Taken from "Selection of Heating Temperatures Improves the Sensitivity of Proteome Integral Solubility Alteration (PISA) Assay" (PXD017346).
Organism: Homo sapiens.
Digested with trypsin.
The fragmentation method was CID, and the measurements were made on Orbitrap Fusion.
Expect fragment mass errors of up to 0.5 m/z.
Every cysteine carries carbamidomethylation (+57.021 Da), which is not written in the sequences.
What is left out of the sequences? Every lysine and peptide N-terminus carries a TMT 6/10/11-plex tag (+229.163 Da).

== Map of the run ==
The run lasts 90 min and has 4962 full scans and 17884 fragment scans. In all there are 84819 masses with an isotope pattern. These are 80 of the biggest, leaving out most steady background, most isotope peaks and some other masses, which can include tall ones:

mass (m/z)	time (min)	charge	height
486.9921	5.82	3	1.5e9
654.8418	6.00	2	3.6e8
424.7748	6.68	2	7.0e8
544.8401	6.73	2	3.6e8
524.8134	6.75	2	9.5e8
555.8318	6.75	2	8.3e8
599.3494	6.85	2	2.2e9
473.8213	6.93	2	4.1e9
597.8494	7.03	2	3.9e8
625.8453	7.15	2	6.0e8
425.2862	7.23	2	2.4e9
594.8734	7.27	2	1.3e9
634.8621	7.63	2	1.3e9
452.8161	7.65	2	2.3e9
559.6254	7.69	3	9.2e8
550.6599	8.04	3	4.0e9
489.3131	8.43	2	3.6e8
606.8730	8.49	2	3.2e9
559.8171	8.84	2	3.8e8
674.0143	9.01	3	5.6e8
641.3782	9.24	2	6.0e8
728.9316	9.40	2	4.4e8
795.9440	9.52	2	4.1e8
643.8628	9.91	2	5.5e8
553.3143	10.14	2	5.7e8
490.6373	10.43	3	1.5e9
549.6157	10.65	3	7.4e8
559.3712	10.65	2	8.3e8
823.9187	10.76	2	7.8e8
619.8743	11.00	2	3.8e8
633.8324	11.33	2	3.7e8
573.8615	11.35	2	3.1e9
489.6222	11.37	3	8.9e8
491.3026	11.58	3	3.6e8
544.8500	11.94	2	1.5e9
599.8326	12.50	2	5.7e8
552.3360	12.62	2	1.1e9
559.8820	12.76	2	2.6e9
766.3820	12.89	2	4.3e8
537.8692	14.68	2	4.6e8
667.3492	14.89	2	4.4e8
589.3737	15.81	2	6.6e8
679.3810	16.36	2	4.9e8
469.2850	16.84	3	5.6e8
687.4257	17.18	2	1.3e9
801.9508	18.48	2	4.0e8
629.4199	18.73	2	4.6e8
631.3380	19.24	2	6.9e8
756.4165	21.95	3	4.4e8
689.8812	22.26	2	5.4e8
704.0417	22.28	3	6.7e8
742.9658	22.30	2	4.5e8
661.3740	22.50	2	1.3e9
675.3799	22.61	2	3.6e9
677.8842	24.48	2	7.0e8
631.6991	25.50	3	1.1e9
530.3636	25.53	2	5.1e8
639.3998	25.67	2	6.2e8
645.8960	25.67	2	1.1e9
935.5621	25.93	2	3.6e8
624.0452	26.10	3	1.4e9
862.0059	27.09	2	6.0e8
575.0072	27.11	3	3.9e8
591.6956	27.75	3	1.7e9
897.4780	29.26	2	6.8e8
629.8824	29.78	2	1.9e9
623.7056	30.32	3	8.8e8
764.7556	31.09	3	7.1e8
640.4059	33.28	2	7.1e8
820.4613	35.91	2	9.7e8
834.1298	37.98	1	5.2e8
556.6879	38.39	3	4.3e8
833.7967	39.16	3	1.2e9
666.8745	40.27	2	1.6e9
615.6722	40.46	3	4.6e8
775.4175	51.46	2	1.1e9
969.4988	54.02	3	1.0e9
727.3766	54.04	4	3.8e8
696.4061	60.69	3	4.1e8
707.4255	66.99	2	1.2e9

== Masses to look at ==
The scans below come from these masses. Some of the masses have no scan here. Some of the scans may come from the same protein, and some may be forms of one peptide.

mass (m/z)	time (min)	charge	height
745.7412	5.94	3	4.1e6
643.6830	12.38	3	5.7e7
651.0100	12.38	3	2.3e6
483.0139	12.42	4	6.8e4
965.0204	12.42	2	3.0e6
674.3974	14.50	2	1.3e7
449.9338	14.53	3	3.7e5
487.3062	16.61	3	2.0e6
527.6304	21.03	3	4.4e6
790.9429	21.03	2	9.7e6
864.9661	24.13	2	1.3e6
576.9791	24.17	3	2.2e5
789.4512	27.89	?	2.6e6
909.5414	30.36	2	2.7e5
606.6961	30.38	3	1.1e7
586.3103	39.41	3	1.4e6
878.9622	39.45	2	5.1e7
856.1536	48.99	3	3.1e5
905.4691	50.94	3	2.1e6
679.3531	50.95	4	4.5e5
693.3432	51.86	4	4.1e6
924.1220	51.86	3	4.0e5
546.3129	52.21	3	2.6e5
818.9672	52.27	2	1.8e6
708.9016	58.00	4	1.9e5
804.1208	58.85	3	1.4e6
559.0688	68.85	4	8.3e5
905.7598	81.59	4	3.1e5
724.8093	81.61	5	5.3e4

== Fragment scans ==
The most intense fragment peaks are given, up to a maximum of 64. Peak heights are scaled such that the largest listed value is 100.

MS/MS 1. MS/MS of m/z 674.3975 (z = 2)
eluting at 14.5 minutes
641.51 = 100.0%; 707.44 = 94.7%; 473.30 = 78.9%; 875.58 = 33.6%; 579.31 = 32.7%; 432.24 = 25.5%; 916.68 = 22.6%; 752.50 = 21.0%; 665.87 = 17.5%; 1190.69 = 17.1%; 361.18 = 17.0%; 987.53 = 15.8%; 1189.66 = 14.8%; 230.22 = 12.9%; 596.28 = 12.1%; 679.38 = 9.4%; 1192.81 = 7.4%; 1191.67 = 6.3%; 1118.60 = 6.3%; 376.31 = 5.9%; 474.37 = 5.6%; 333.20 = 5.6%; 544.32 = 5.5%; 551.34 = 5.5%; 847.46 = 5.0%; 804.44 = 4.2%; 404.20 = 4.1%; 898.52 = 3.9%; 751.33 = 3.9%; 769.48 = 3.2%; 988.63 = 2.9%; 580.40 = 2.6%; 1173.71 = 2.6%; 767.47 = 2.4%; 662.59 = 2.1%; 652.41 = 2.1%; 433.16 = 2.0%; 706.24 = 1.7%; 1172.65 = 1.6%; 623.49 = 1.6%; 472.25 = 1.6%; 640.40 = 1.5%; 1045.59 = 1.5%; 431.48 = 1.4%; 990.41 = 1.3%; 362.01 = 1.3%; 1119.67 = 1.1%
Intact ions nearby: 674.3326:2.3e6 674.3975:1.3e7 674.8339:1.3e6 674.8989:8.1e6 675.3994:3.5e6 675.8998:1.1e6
Ranking: {"MAFQPAPK": "confident, 99%"}
From: Pyrroline-5-carboxylate reductase 2 (PYCR2, Q96C36)
Assigned peaks: {"a1": 333.20, "b1": 361.18, "b1 13C": 362.01, "y1": 376.31, "a2": 404.20, "b2": 432.24, "b2 13C": 433.16, "y2": 473.30, "y2 13C": 474.37, "y3": 544.32, "a3": 551.34, "b3": 579.31, "b3 13C": 580.40, "y4": 641.51, "a4": 679.38, "b4": 707.44, "y5-NH3": 752.50, "y5": 769.48, "b5": 804.44, "a6": 847.46, "b6": 875.58, "y6-H2O": 898.52, "y6": 916.68, "y7": 987.53, "y7 13C": 988.63}

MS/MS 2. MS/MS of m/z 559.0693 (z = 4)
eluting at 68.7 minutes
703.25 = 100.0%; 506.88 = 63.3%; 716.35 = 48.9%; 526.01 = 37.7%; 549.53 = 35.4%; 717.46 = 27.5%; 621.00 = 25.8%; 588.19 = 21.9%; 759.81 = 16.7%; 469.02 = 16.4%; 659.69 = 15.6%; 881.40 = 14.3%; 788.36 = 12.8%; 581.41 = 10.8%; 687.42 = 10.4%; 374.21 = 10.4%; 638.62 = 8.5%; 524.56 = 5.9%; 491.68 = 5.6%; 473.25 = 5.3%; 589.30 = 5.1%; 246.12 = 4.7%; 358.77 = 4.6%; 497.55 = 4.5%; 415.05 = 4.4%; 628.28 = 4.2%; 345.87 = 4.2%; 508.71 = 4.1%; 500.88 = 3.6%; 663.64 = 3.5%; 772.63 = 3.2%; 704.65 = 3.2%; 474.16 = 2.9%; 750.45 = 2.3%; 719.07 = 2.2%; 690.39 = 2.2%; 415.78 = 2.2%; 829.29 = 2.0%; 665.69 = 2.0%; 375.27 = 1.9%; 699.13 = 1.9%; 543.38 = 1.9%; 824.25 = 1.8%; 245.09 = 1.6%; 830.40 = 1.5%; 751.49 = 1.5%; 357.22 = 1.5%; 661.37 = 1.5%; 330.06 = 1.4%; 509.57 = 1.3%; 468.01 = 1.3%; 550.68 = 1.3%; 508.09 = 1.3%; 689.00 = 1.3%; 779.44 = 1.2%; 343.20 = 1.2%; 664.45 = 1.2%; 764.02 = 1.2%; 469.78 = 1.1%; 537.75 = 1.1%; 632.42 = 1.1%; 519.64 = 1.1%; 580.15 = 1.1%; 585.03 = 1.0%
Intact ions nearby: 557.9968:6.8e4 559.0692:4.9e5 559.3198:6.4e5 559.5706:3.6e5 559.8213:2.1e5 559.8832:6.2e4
Ranking: {"PHIIPFILDEIGADVQAR": "confident, 99%"}
From: Pyrroline-5-carboxylate reductase 2 (PYCR2, Q96C36)
Assigned peaks: {"y2": 246.12, "b4²⁺": 345.87, "y7²⁺": 358.77, "y3": 374.21, "y3 13C": 375.27, "y4": 473.25, "y5": 588.19, "y5 13C": 589.30, "b9²⁺": 638.62, "b4": 690.39, "b10²⁺": 703.25, "y7": 716.35, "y7 13C": 717.46, "b11-H2O²⁺": 750.45, "b11²⁺": 759.81, "y14²⁺": 772.63, "b12²⁺": 788.36, "b14²⁺": 881.40}

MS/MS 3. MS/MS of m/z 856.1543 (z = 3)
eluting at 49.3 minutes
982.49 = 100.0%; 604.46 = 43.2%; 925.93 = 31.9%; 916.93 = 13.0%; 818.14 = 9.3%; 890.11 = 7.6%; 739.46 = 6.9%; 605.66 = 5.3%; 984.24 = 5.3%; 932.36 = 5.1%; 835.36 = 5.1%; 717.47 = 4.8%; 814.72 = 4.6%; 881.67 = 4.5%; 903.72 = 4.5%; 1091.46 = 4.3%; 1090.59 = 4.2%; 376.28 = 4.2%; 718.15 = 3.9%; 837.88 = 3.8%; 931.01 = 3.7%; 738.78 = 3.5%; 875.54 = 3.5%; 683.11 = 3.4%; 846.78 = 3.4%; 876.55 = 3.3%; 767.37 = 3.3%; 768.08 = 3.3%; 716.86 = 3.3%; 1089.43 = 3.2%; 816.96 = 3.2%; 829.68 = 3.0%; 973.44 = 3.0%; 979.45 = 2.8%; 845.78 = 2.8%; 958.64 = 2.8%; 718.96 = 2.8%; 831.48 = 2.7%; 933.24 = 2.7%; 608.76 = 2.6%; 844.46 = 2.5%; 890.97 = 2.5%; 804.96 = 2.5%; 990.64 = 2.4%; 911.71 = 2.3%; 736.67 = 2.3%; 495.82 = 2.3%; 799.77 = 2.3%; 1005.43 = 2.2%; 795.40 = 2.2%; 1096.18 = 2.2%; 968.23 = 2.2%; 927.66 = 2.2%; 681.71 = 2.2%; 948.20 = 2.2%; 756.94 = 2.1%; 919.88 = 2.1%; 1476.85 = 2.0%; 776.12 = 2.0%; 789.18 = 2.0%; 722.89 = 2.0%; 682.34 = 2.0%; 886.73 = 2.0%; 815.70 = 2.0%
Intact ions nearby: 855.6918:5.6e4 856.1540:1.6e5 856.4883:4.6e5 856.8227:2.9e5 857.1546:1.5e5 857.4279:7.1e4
Ranking: {"RSQYPEIIFLGTGSAIPMK": "confident, 99%"}
From: Zinc phosphodiesterase ELAC protein 2 (ELAC2, Q9BQ52)
Assigned peaks: {"y1": 376.28, "b6²⁺": 495.82, "y3": 604.46, "y3 13C": 605.66, "y4": 717.47, "b12²⁺": 818.14, "y6": 875.54, "b14²⁺": 890.11, "b15-H2O²⁺ or b15-NH3²⁺": 916.93, "b15²⁺": 925.93, "b16²⁺": 982.49, "b6": 990.64, "y9": 1090.59, "b18²⁺": 1096.18, "b10": 1476.85}

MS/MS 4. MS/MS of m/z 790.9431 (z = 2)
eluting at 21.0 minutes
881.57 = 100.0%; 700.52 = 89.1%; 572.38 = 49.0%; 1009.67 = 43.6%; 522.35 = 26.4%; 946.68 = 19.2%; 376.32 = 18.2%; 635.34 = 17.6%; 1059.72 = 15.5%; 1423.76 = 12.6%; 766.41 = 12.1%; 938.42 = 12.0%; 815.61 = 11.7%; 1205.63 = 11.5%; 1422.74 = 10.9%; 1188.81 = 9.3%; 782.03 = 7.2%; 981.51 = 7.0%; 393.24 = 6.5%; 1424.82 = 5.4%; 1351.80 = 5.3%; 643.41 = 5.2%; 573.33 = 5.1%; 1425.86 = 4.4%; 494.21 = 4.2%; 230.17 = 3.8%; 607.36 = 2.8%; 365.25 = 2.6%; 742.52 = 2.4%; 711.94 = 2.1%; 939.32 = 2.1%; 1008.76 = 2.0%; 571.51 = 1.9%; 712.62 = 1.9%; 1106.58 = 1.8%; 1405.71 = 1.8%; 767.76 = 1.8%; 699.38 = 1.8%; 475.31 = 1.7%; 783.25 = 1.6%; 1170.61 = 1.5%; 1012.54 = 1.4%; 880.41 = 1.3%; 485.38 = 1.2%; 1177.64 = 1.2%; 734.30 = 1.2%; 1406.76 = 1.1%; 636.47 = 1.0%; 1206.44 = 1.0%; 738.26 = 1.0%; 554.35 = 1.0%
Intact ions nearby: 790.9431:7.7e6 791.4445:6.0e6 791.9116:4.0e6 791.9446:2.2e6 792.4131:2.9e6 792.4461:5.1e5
Ranking: {"YEIMDGAPVK": "confident, 99%"}
From: Vacuolar protein sorting-associated protein 26A (VPS26A, O75436)
Assigned peaks: {"a1": 365.25, "y1": 376.32, "b1": 393.24, "a2": 494.21, "b2": 522.35, "y3": 572.38, "y3 13C": 573.33, "a3": 607.36, "b3": 635.34, "b3 13C": 636.47, "y4": 643.41, "y5": 700.52, "b4": 766.41, "precursor-H2O²⁺": 782.03, "y6": 815.61, "b5": 881.57, "b6": 938.42, "b6 13C": 939.32, "y7": 946.68, "a7": 981.51, "b7": 1009.67, "y8": 1059.72, "b8": 1106.58, "y9": 1188.81, "b9": 1205.63, "b9 13C": 1206.44}

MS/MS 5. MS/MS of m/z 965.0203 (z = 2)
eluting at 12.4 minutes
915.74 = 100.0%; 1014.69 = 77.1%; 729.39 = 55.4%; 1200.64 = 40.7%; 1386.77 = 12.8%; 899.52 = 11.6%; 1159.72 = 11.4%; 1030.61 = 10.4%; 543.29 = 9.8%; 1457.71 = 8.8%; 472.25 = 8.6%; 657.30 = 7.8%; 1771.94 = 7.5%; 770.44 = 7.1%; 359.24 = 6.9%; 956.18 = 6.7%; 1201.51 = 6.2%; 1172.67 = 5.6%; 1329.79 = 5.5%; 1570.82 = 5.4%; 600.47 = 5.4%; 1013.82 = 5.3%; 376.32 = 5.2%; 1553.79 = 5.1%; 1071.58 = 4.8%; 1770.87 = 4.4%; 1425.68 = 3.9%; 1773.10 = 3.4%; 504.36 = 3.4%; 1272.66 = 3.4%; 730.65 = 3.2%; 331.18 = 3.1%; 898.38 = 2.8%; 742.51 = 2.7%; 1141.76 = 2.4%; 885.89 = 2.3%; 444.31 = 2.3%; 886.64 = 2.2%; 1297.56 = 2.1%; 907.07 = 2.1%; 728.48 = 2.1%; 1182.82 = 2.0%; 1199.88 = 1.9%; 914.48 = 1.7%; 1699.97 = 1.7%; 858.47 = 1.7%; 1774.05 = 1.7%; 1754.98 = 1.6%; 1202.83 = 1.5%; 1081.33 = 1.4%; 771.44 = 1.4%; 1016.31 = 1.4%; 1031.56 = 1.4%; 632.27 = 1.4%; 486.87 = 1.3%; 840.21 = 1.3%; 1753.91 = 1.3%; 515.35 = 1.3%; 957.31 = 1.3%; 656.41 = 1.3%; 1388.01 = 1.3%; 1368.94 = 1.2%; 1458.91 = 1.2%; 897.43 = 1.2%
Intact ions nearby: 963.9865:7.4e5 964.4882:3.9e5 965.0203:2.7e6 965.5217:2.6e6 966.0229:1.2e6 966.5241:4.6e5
Ranking: {"ELAGGLEDGEPQQK": "confident, 99%"}
From: Zinc phosphodiesterase ELAC protein 2 (ELAC2, Q9BQ52)
Assigned peaks: {"a1": 331.18, "y1": 376.32, "a2": 444.31, "b2": 472.25, "y2": 504.36, "b3": 543.29, "b4": 600.47, "b5": 657.30, "y4": 729.39, "a6": 742.51, "b6": 770.44, "b6 13C": 771.44, "y5": 858.47, "y6-NH3": 898.38, "b7": 899.52, "y6": 915.74, "precursor-H2O²⁺": 956.18, "b8": 1014.69, "y7": 1030.61, "y7 13C": 1031.56, "b9": 1071.58, "y8-H2O": 1141.76, "y8": 1159.72, "a10": 1172.67, "b10": 1200.64, "b10 13C": 1201.51, "y9": 1272.66, "b11": 1297.56, "y10": 1329.79, "y11": 1386.77, "b12": 1425.68, "y12": 1457.71, "y13": 1570.82}

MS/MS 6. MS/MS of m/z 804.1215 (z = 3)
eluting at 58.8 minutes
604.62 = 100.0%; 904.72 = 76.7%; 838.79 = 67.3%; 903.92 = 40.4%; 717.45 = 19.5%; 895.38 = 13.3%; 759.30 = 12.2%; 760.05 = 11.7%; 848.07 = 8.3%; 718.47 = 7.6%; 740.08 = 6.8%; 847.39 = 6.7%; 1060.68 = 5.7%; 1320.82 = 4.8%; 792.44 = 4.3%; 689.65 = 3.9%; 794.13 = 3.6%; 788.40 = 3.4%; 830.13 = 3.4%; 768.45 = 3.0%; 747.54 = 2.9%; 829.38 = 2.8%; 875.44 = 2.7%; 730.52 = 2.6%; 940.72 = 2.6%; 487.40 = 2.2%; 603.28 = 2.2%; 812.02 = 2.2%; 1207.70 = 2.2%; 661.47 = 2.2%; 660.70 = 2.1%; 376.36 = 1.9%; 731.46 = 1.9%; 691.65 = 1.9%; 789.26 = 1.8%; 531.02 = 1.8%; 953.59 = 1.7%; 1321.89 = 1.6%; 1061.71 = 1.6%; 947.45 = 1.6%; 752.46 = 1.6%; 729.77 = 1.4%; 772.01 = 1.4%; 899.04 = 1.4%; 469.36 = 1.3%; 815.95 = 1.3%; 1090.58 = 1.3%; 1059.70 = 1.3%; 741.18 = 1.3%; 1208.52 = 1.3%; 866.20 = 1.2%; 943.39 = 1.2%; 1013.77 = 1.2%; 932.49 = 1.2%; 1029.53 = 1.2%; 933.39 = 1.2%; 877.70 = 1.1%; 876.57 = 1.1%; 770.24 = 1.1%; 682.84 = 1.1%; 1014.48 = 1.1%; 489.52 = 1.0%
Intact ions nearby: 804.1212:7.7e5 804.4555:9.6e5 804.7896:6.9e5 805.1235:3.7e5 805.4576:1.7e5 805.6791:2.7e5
Against scan 3, this peptide measures about 156.10 Da lighter. The peaks in common include that scan's y3, y4 and y6. Shifted by that mass, divided by the ion's charge: scan 3's b10 to 1320.82 (b9 here), b12²⁺ to 740.08 (b11²⁺ here), b14²⁺ to 812.02 (b13²⁺ here), b15²⁺ to 847.39 (b14²⁺ here).
Ranking: {"SQYPEIIFLGTGSAIPMK": "confident, 99%"}
From: Zinc phosphodiesterase ELAC protein 2 (ELAC2, Q9BQ52)
Assigned peaks: {"y3": 604.62, "b10²⁺": 689.65, "y4": 717.45, "y4 13C": 718.47, "b11²⁺": 740.08, "b12-H2O²⁺": 759.30, "b12²⁺": 768.45, "y5": 788.40, "y5 13C": 789.26, "b13²⁺": 812.02, "b14-H2O²⁺": 838.79, "b14²⁺": 847.39, "y6": 875.44, "y6 13C": 876.57, "b15-H2O²⁺": 895.38, "b15²⁺": 903.92, "b7": 1060.68, "b7 13C": 1061.71, "b8": 1207.70, "b8 13C": 1208.52, "b9": 1320.82, "b9 13C": 1321.89}

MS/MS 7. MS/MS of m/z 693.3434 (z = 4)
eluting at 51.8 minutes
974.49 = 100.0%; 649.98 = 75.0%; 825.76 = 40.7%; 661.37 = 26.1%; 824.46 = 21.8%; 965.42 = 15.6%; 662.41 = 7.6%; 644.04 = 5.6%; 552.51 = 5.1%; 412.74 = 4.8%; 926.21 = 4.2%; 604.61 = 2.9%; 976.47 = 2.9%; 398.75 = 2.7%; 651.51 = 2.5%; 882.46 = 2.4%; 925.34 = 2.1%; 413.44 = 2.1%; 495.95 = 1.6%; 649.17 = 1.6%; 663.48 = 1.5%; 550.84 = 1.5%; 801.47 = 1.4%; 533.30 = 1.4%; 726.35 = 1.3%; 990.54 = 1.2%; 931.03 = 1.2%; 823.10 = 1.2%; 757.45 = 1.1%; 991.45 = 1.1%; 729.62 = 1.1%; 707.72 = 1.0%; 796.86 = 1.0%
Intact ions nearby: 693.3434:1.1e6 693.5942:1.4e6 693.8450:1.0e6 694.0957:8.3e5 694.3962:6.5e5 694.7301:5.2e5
Ranking: {"VFGAGYPSLPTMTVSDWYEQHR": "fairly confident, 90%"}
From: Immunoglobulin-binding protein 1 (IGBP1, P78318)
Assigned peaks: {"b4": 604.61, "y16³⁺": 649.98, "b11-H2O²⁺": 651.51, "b5": 661.37, "b5 13C": 662.41, "b6": 824.46, "y13²⁺ or b14²⁺": 825.76, "y15²⁺": 925.34, "y16-NH3²⁺ or y16-H2O²⁺": 965.42}

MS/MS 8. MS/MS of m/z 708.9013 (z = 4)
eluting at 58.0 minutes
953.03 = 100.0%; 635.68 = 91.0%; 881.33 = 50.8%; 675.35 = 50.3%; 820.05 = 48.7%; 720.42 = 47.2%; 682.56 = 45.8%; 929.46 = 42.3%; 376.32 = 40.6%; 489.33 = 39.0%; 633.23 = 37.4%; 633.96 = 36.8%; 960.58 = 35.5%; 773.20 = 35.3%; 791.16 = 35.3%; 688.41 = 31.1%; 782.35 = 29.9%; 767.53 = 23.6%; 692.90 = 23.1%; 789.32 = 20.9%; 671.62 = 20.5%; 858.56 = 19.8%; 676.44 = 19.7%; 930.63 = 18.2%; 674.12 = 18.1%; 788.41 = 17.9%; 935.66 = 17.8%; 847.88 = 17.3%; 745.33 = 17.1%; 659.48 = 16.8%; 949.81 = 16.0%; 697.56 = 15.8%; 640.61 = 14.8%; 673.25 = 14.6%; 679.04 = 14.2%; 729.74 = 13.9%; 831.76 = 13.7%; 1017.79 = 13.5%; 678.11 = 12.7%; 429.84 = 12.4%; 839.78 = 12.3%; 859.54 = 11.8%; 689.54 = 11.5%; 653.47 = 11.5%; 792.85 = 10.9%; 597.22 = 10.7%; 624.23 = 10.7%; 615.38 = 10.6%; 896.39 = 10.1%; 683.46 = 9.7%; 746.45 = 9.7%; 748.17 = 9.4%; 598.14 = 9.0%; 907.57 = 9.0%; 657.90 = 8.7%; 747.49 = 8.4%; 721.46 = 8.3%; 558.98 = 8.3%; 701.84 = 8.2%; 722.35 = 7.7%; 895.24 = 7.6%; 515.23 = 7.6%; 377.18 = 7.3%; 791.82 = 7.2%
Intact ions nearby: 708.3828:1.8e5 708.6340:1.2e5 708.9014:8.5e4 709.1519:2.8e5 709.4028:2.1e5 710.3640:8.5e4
Ranking: {"EEEGALAPLLSHGQVHFLWIK": "confident, 99%"}
From: Isoform 2 of AP-1 complex subunit mu-2 (AP1M2, Q9Y6Q5-2) (or a close relative)
Assigned peaks: {"y1": 376.32, "y1 13C": 377.18, "y2": 489.33, "y14³⁺": 635.68, "y3": 675.35, "y3 13C": 676.44, "y9²⁺": 679.04, "b17³⁺": 682.56, "b18³⁺ or y17³⁺": 720.42, "b5": 745.33, "b5 13C": 746.45, "b13²⁺": 767.53, "y4": 788.41, "y11²⁺": 791.16, "b20³⁺": 820.05, "b14²⁺": 831.76, "b6": 858.56, "b6 13C": 859.54, "b15²⁺": 881.33, "y13-H2O²⁺": 895.24, "b7": 929.46, "b7 13C": 930.63, "y5": 935.66, "b16²⁺": 949.81, "y14²⁺": 953.03}

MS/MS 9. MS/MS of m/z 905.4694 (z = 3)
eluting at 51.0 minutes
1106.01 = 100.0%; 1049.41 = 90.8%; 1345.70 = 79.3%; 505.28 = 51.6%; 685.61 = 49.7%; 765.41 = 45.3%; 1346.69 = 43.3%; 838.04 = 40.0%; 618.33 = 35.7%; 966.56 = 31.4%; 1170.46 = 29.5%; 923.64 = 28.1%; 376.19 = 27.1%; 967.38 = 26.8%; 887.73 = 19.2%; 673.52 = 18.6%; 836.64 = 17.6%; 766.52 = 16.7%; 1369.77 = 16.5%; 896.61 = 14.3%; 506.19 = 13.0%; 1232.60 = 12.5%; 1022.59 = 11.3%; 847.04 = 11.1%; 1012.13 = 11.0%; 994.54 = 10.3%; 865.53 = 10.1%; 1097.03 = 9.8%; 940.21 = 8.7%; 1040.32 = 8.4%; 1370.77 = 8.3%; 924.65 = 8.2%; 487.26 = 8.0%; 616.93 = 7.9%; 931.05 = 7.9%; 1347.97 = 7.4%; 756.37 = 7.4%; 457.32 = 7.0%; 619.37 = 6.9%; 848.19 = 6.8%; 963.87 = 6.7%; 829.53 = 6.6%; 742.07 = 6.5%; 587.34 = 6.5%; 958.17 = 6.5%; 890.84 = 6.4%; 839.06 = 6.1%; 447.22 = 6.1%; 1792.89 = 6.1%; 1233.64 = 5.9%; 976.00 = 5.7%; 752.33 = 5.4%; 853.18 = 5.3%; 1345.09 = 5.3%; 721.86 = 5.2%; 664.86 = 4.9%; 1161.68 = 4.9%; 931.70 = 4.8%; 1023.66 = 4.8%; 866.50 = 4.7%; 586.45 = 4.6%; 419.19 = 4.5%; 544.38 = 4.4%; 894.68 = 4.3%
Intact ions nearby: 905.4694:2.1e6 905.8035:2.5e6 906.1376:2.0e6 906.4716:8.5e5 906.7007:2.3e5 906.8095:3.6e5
Ranking: {"QVSEGTDNGDLPSYVSAFIEK": "confident, 99%"}
From: RAD50-interacting protein 1 (RINT1, Q6NUQ1)
Assigned peaks: {"y1": 376.19, "b2": 457.32, "y2-H2O": 487.26, "y2": 505.28, "y2 13C": 506.19, "b3": 544.38, "b10²⁺": 616.93, "y3": 618.33, "y3 13C": 619.37, "b11²⁺ or b4": 673.52, "y10²⁺": 685.61, "b12²⁺": 721.86, "y11²⁺": 742.07, "b13-H2O²⁺": 756.37, "y4 or b13²⁺": 765.41, "y5": 836.64, "b14-H2O²⁺": 838.04, "b14²⁺": 847.04, "b15-H2O²⁺": 887.73, "b15²⁺": 896.61, "y6": 923.64, "y6 13C": 924.65, "b16-H2O²⁺": 931.05, "b16²⁺": 940.21, "b17-H2O²⁺": 966.56, "y7": 1022.59, "y7 13C": 1023.66, "b18-H2O²⁺": 1040.32, "b18²⁺": 1049.41, "b19-H2O²⁺ or b19-NH3²⁺": 1097.03, "b19²⁺": 1106.01, "b20²⁺ or y20-H2O²⁺": 1170.46, "b10": 1232.60, "b10 13C": 1233.64, "b11": 1345.70, "b11 13C": 1346.69, "y10": 1369.77, "y10 13C": 1370.77}

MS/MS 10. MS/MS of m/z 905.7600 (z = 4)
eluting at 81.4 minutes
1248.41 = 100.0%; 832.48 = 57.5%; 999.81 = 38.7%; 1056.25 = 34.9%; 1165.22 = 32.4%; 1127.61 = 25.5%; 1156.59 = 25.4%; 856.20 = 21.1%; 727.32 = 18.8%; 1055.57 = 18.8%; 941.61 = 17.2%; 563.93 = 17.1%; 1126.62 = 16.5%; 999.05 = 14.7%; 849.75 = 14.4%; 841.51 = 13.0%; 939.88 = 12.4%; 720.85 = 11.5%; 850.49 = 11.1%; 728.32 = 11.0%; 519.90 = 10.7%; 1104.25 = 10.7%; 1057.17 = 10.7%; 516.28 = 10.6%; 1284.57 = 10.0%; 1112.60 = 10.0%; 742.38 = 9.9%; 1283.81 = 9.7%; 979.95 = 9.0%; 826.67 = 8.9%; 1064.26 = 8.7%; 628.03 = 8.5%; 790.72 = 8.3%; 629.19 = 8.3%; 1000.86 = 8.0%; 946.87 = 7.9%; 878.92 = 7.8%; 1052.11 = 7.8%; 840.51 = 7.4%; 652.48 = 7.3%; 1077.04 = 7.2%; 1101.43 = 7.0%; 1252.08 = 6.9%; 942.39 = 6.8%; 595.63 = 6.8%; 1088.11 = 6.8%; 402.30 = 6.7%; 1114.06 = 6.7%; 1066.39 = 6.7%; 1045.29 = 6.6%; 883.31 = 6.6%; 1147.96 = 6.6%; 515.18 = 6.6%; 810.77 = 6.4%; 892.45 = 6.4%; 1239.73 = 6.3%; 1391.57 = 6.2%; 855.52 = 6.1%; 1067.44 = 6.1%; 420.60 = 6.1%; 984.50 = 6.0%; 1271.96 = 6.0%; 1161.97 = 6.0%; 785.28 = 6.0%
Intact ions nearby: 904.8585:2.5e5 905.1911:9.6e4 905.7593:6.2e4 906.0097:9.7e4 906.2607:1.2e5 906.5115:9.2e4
Ranking: {"GDIPDLSQAPSSLLDALEQHLASLEGKK": "confident, 99%"}
From: Phosphatidylinositol-binding clathrin assembly protein (PICALM, Q13492)
Assigned peaks: {"b2": 402.30, "b3": 515.18, "b9²⁺": 563.93, "y8²⁺": 652.48, "b5": 727.32, "b5 13C": 728.32, "y10²⁺": 785.28, "y3": 790.72, "y19³⁺": 832.48, "b6": 840.51, "y11²⁺": 849.75, "y20³⁺": 856.20, "y13²⁺": 941.61, "y14²⁺": 999.05, "b8": 1055.57, "y16²⁺": 1112.60, "b9": 1126.62}

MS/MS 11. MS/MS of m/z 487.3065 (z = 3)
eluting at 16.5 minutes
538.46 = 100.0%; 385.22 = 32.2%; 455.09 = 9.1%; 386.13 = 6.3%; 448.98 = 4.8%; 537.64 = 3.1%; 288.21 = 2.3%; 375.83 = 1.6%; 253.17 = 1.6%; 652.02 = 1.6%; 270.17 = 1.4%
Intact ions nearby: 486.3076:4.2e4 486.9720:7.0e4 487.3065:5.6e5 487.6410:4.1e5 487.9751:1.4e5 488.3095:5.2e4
Ranking: {"RLVERGLLPR + a sodium ion in place of a proton (+21.982 Da) (site open)": "tentative, 40%"}
From: Unconventional myosin-IXb (MYO9B, Q13459), if the peptide is right
Assigned peaks: {"y7³⁺": 288.21, "y3": 385.22, "y9²⁺": 537.64}

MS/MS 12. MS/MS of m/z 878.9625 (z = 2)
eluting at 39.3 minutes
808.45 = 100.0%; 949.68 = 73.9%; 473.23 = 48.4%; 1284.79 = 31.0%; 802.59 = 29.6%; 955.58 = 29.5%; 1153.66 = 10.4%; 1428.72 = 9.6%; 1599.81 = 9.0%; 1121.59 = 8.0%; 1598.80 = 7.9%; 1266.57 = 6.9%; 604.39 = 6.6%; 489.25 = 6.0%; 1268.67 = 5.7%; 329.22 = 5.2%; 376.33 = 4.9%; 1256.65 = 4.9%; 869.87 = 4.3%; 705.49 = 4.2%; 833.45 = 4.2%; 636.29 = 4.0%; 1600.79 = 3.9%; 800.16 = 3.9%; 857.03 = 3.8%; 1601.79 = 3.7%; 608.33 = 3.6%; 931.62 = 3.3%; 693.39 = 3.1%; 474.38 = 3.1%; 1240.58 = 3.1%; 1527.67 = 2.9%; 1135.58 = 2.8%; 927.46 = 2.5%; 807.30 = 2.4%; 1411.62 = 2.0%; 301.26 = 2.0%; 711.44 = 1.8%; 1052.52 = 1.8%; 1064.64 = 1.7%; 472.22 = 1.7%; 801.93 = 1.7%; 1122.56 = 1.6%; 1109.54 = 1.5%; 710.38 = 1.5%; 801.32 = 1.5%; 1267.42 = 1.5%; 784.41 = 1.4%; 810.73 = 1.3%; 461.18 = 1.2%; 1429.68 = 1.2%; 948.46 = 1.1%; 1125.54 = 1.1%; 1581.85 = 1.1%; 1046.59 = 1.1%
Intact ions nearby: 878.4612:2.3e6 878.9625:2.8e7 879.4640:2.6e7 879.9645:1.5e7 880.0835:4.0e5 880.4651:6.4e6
Ranking: {"VCFGDFPTMPK": "confident, 99%"}
From: Zinc phosphodiesterase ELAC protein 2 (ELAC2, Q9BQ52)
Assigned peaks: {"b1": 329.22, "y1": 376.33, "y2": 473.23, "y2 13C": 474.38, "b2": 489.25, "y3": 604.39, "a3": 608.33, "b3": 636.29, "b4": 693.39, "y4": 705.49, "y5": 802.59, "b5": 808.45, "a6": 927.46, "y6-H2O": 931.62, "y6": 949.68, "b6": 955.58, "b7": 1052.52, "y8": 1121.59, "y8 13C": 1122.56, "b8-H2O": 1135.58, "b8": 1153.66, "a9": 1256.65, "b9-H2O": 1266.57, "b9-H2O 13C": 1267.42, "y9": 1268.67, "b9": 1284.79, "y10-NH3": 1411.62, "y10": 1428.72, "y10 13C": 1429.68}

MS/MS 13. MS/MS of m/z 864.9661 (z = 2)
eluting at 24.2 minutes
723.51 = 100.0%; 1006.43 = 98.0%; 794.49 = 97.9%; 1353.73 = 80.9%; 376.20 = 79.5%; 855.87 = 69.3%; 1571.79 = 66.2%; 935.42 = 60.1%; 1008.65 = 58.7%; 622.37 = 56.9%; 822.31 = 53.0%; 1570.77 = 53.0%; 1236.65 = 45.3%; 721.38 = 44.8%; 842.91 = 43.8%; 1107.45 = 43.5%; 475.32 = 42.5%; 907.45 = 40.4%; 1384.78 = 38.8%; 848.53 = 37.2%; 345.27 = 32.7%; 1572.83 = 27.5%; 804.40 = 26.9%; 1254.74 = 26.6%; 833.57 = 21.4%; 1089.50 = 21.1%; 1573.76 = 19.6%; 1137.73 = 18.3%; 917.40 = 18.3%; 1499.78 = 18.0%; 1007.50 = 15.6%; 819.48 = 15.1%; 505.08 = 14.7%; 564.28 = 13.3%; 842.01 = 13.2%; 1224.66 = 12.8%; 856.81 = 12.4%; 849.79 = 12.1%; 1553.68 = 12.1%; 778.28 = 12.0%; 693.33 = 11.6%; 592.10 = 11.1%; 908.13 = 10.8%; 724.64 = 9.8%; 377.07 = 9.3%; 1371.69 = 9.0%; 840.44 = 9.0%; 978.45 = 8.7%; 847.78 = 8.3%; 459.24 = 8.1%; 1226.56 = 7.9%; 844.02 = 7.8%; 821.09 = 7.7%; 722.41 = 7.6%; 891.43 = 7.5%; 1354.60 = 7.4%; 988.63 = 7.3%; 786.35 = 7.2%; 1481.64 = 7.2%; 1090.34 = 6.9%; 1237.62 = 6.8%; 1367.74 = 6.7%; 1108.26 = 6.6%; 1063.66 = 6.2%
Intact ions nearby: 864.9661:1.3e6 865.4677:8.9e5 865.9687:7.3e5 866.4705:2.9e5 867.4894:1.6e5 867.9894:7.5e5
Ranking: {"DCSETLATFVK": "confident, 99%"}
From: Inactive rhomboid protein 2 (RHBDF2, Q6PJF5)
Assigned peaks: {"b1": 345.27, "y1": 376.20, "y1 13C": 377.07, "y2": 475.32, "b2 or y7²⁺": 505.08, "a3": 564.28, "b3": 592.10, "y3": 622.37, "a4": 693.33, "b4": 721.38, "b4 13C": 722.41, "y4": 723.51, "y4 13C": 724.64, "y5": 794.49, "b5-H2O": 804.40, "b5": 822.31, "precursor-H2O²⁺": 855.87, "y6": 907.45, "b6-H2O": 917.40, "b6": 935.42, "a7": 978.45, "b7-H2O": 988.63, "b7": 1006.43, "b7 13C": 1007.50, "y7": 1008.65, "b8-H2O": 1089.50, "b8-H2O 13C": 1090.34, "b8": 1107.45, "b8 13C": 1108.26, "y8": 1137.73, "y9": 1224.66, "a9": 1226.56, "b9-H2O": 1236.65, "b9-H2O 13C": 1237.62, "b9": 1254.74, "b10": 1353.73, "b10 13C": 1354.60, "y10-NH3": 1367.74, "y10": 1384.78}

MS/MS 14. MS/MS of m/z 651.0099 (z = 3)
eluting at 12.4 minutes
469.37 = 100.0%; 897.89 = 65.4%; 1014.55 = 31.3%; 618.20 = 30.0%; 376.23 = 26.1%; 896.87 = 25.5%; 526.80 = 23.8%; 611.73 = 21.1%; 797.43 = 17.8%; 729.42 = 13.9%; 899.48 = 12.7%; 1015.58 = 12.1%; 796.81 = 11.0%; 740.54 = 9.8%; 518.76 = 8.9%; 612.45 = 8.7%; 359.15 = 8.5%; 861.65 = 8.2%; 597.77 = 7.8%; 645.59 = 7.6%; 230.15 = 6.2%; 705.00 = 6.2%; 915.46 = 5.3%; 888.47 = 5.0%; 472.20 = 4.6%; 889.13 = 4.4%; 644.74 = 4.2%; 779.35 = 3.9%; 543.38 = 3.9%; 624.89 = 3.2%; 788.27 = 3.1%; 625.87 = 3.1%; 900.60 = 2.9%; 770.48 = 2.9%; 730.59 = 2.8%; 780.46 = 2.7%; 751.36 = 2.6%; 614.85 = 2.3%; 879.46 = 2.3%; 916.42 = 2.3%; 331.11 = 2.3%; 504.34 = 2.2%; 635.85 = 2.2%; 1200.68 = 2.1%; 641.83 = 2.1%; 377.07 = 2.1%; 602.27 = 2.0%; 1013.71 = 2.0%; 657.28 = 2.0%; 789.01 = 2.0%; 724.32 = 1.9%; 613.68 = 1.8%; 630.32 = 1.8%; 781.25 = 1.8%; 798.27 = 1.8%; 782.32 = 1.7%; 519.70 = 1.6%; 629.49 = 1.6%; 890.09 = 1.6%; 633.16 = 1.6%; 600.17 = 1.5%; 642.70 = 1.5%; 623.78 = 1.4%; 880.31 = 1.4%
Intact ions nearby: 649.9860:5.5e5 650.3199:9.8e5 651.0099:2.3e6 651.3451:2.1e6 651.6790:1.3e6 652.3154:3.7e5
Relative to scan 5, the neutral mass is about 21.98 Da heavier. The peaks in common include scan 5's b2, b3, b6, b7, b8, y1, y2 and y4.
Ranking: {"ELAGGLEDGEPQQK + a sodium ion in place of a proton (+21.982 Da) (site open)": "fairly confident, 90%"}
From: Zinc phosphodiesterase ELAC protein 2 (ELAC2, Q9BQ52)
Assigned peaks: {"a1": 331.11, "b1": 359.15, "y1": 376.23, "y1 13C": 377.07, "y6²⁺": 469.37, "b2": 472.20, "y2": 504.34, "y7²⁺": 526.80, "b3": 543.38, "b10²⁺": 611.73, "y11²⁺": 705.00, "y4": 729.42, "y4 13C": 730.59, "y12²⁺": 740.54, "b6": 770.48, "b13-H2O²⁺": 779.35, "y13²⁺": 796.81, "b7": 899.48, "b7 13C": 900.60, "b8": 1014.55, "b8 13C": 1015.58}

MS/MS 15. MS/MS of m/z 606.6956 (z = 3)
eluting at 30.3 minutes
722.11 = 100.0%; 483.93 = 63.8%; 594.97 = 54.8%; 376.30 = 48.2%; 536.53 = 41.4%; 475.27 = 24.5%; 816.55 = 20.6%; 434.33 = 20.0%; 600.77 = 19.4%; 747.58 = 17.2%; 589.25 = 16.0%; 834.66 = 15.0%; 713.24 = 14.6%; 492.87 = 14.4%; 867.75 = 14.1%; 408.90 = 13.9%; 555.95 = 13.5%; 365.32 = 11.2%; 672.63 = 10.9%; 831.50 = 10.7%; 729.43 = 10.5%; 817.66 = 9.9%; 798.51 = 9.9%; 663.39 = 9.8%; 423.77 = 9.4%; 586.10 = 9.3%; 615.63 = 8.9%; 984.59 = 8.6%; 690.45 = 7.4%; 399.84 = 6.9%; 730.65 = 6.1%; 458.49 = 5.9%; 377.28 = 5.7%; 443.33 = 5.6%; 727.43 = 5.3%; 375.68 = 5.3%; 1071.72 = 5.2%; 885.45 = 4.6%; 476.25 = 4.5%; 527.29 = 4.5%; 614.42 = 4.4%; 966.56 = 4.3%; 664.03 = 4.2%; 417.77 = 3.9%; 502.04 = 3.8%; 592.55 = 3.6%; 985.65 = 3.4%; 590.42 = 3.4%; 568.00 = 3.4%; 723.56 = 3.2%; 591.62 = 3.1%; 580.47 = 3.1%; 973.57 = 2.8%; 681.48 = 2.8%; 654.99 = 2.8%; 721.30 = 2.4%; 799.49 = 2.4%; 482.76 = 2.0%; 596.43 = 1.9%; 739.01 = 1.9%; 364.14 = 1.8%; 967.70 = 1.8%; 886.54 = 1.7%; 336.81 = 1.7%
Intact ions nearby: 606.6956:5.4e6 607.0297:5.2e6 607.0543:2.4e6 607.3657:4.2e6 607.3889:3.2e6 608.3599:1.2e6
Ranking: {"VEGVLASVSGTNVK": "confident, 99%"}
From: Protein strawberry notch homolog 1 (SBNO1, A3KN83)
Assigned peaks: {"y1": 376.30, "y1 13C": 377.28, "y6²⁺": 417.77, "b7-H2O²⁺": 434.33, "b7²⁺": 443.33, "y2": 475.27, "y2 13C": 476.25, "b8-H2O²⁺": 483.93, "b8²⁺": 492.87, "b9²⁺": 536.53, "b10-H2O²⁺": 555.95, "y3": 589.25, "y3 13C": 590.42, "precursor-H2O³⁺": 600.77, "b4": 614.42, "b11²⁺": 615.63, "b12-H2O²⁺": 663.39, "y4": 690.45, "b13²⁺": 722.11, "b5": 727.43, "y5-H2O": 729.43, "y5": 747.58, "b6": 798.51, "b6 13C": 799.49, "y6-H2O": 816.55, "y6-H2O 13C": 817.66, "y6": 834.66, "b7": 885.45, "b7 13C": 886.54, "b8-H2O": 966.56, "b8-H2O 13C": 967.70, "b8": 984.59, "b8 13C": 985.65, "b9": 1071.72}

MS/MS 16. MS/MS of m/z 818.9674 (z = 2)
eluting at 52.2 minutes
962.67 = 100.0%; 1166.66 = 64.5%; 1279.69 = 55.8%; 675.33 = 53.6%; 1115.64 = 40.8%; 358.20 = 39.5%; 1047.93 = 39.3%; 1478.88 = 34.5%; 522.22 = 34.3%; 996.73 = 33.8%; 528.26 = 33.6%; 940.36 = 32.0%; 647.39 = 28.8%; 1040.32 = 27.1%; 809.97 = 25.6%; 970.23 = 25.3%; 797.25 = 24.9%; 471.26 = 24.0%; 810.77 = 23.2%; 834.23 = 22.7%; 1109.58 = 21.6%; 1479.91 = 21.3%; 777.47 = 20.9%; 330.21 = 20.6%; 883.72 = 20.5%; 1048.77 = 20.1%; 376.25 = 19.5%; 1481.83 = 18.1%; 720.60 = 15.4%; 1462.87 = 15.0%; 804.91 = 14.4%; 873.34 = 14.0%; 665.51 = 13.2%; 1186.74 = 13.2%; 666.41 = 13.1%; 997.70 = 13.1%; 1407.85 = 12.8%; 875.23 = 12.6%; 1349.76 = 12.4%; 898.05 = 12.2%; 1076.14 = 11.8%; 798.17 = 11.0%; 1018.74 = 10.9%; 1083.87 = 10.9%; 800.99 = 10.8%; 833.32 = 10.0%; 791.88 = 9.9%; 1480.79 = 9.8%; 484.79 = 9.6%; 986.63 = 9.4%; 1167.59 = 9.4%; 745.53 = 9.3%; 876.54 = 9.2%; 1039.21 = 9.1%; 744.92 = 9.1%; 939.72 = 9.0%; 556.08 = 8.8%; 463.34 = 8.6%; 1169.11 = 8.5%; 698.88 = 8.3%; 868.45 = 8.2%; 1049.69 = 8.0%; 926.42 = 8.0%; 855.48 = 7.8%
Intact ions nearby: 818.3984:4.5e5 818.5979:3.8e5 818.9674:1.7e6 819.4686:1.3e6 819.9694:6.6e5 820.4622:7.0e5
Ranking: {"QLGFPTLEAYLR": "confident, 99%"}
From: Tudor domain-containing protein 7 (TDRD7, Q8NHU6)
Assigned peaks: {"a1": 330.21, "b1": 358.20, "b2": 471.26, "y4": 522.22, "b3": 528.26, "a4": 647.39, "b4": 675.33, "precursor-H2O²⁺": 809.97, "b6-H2O": 855.48, "b6": 873.34, "y8": 962.67, "b7": 986.63, "y9": 1109.58, "b8": 1115.64, "y10": 1166.66, "y10 13C": 1167.59, "b9": 1186.74, "y11": 1279.69, "b10": 1349.76, "b11": 1462.87}

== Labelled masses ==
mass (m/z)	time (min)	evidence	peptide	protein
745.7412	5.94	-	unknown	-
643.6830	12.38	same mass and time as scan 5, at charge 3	ELAGGLEDGEPQQK	ELAC2
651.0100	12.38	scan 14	ELAGGLEDGEPQQK + a sodium ion in place of a proton (+21.982 Da) (site open)	ELAC2
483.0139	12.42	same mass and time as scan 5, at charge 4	ELAGGLEDGEPQQK	ELAC2
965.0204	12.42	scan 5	ELAGGLEDGEPQQK	ELAC2
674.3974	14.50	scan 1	MAFQPAPK	PYCR2
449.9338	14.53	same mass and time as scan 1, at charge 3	MAFQPAPK	PYCR2
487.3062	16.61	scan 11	RLVERGLLPR plus a sodium ion in place of a proton (+21.982 Da), site not determined (only a guess)	MYO9B, if the peptide is right
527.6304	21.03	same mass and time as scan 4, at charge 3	YEIMDGAPVK	VPS26A
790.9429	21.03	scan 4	YEIMDGAPVK	VPS26A
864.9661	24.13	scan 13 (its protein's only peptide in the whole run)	DCSETLATFVK	RHBDF2 (rests on one peptide)
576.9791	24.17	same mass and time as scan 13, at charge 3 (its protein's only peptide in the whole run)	DCSETLATFVK	RHBDF2 (rests on one peptide)
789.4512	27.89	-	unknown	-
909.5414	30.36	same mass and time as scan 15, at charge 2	VEGVLASVSGTNVK	SBNO1
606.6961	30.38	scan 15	VEGVLASVSGTNVK	SBNO1
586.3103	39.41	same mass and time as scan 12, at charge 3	VCFGDFPTMPK	ELAC2
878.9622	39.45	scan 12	VCFGDFPTMPK	ELAC2
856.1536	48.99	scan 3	RSQYPEIIFLGTGSAIPMK	ELAC2
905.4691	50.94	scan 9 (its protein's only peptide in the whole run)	QVSEGTDNGDLPSYVSAFIEK	RINT1 (rests on one peptide)
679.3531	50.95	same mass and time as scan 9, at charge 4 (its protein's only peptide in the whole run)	QVSEGTDNGDLPSYVSAFIEK	RINT1 (rests on one peptide)
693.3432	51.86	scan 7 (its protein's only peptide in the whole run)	VFGAGYPSLPTMTVSDWYEQHR	IGBP1 (rests on one peptide)
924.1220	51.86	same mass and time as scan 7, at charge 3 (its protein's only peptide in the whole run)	VFGAGYPSLPTMTVSDWYEQHR	IGBP1 (rests on one peptide)
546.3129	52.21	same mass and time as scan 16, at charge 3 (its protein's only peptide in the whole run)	QLGFPTLEAYLR	TDRD7 (rests on one peptide)
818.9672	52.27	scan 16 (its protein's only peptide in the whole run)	QLGFPTLEAYLR	TDRD7 (rests on one peptide)
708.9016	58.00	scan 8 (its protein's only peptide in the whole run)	EEEGALAPLLSHGQVHFLWIK	AP1M2 (or a close relative) (rests on one peptide)
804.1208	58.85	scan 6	SQYPEIIFLGTGSAIPMK	ELAC2
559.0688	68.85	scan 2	PHIIPFILDEIGADVQAR	PYCR2
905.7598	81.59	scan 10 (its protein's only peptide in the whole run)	GDIPDLSQAPSSLLDALEQHLASLEGKK	PICALM (rests on one peptide)
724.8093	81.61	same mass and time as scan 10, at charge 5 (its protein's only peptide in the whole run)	GDIPDLSQAPSSLLDALEQHLASLEGKK	PICALM (rests on one peptide)

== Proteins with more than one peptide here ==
- Scans 1 and 2: 2 peptides of Pyrroline-5-carboxylate reductase 2 (PYCR2, Q96C36). These scans cover residues 72-89 and 109-116 of its 320 residues.
- Scans 3, 5, 6, 12 and 14: 4 peptides of Zinc phosphodiesterase ELAC protein 2 (ELAC2, Q9BQ52). These scans cover residues 477-495, 752-762 and 798-811 of its 826 residues.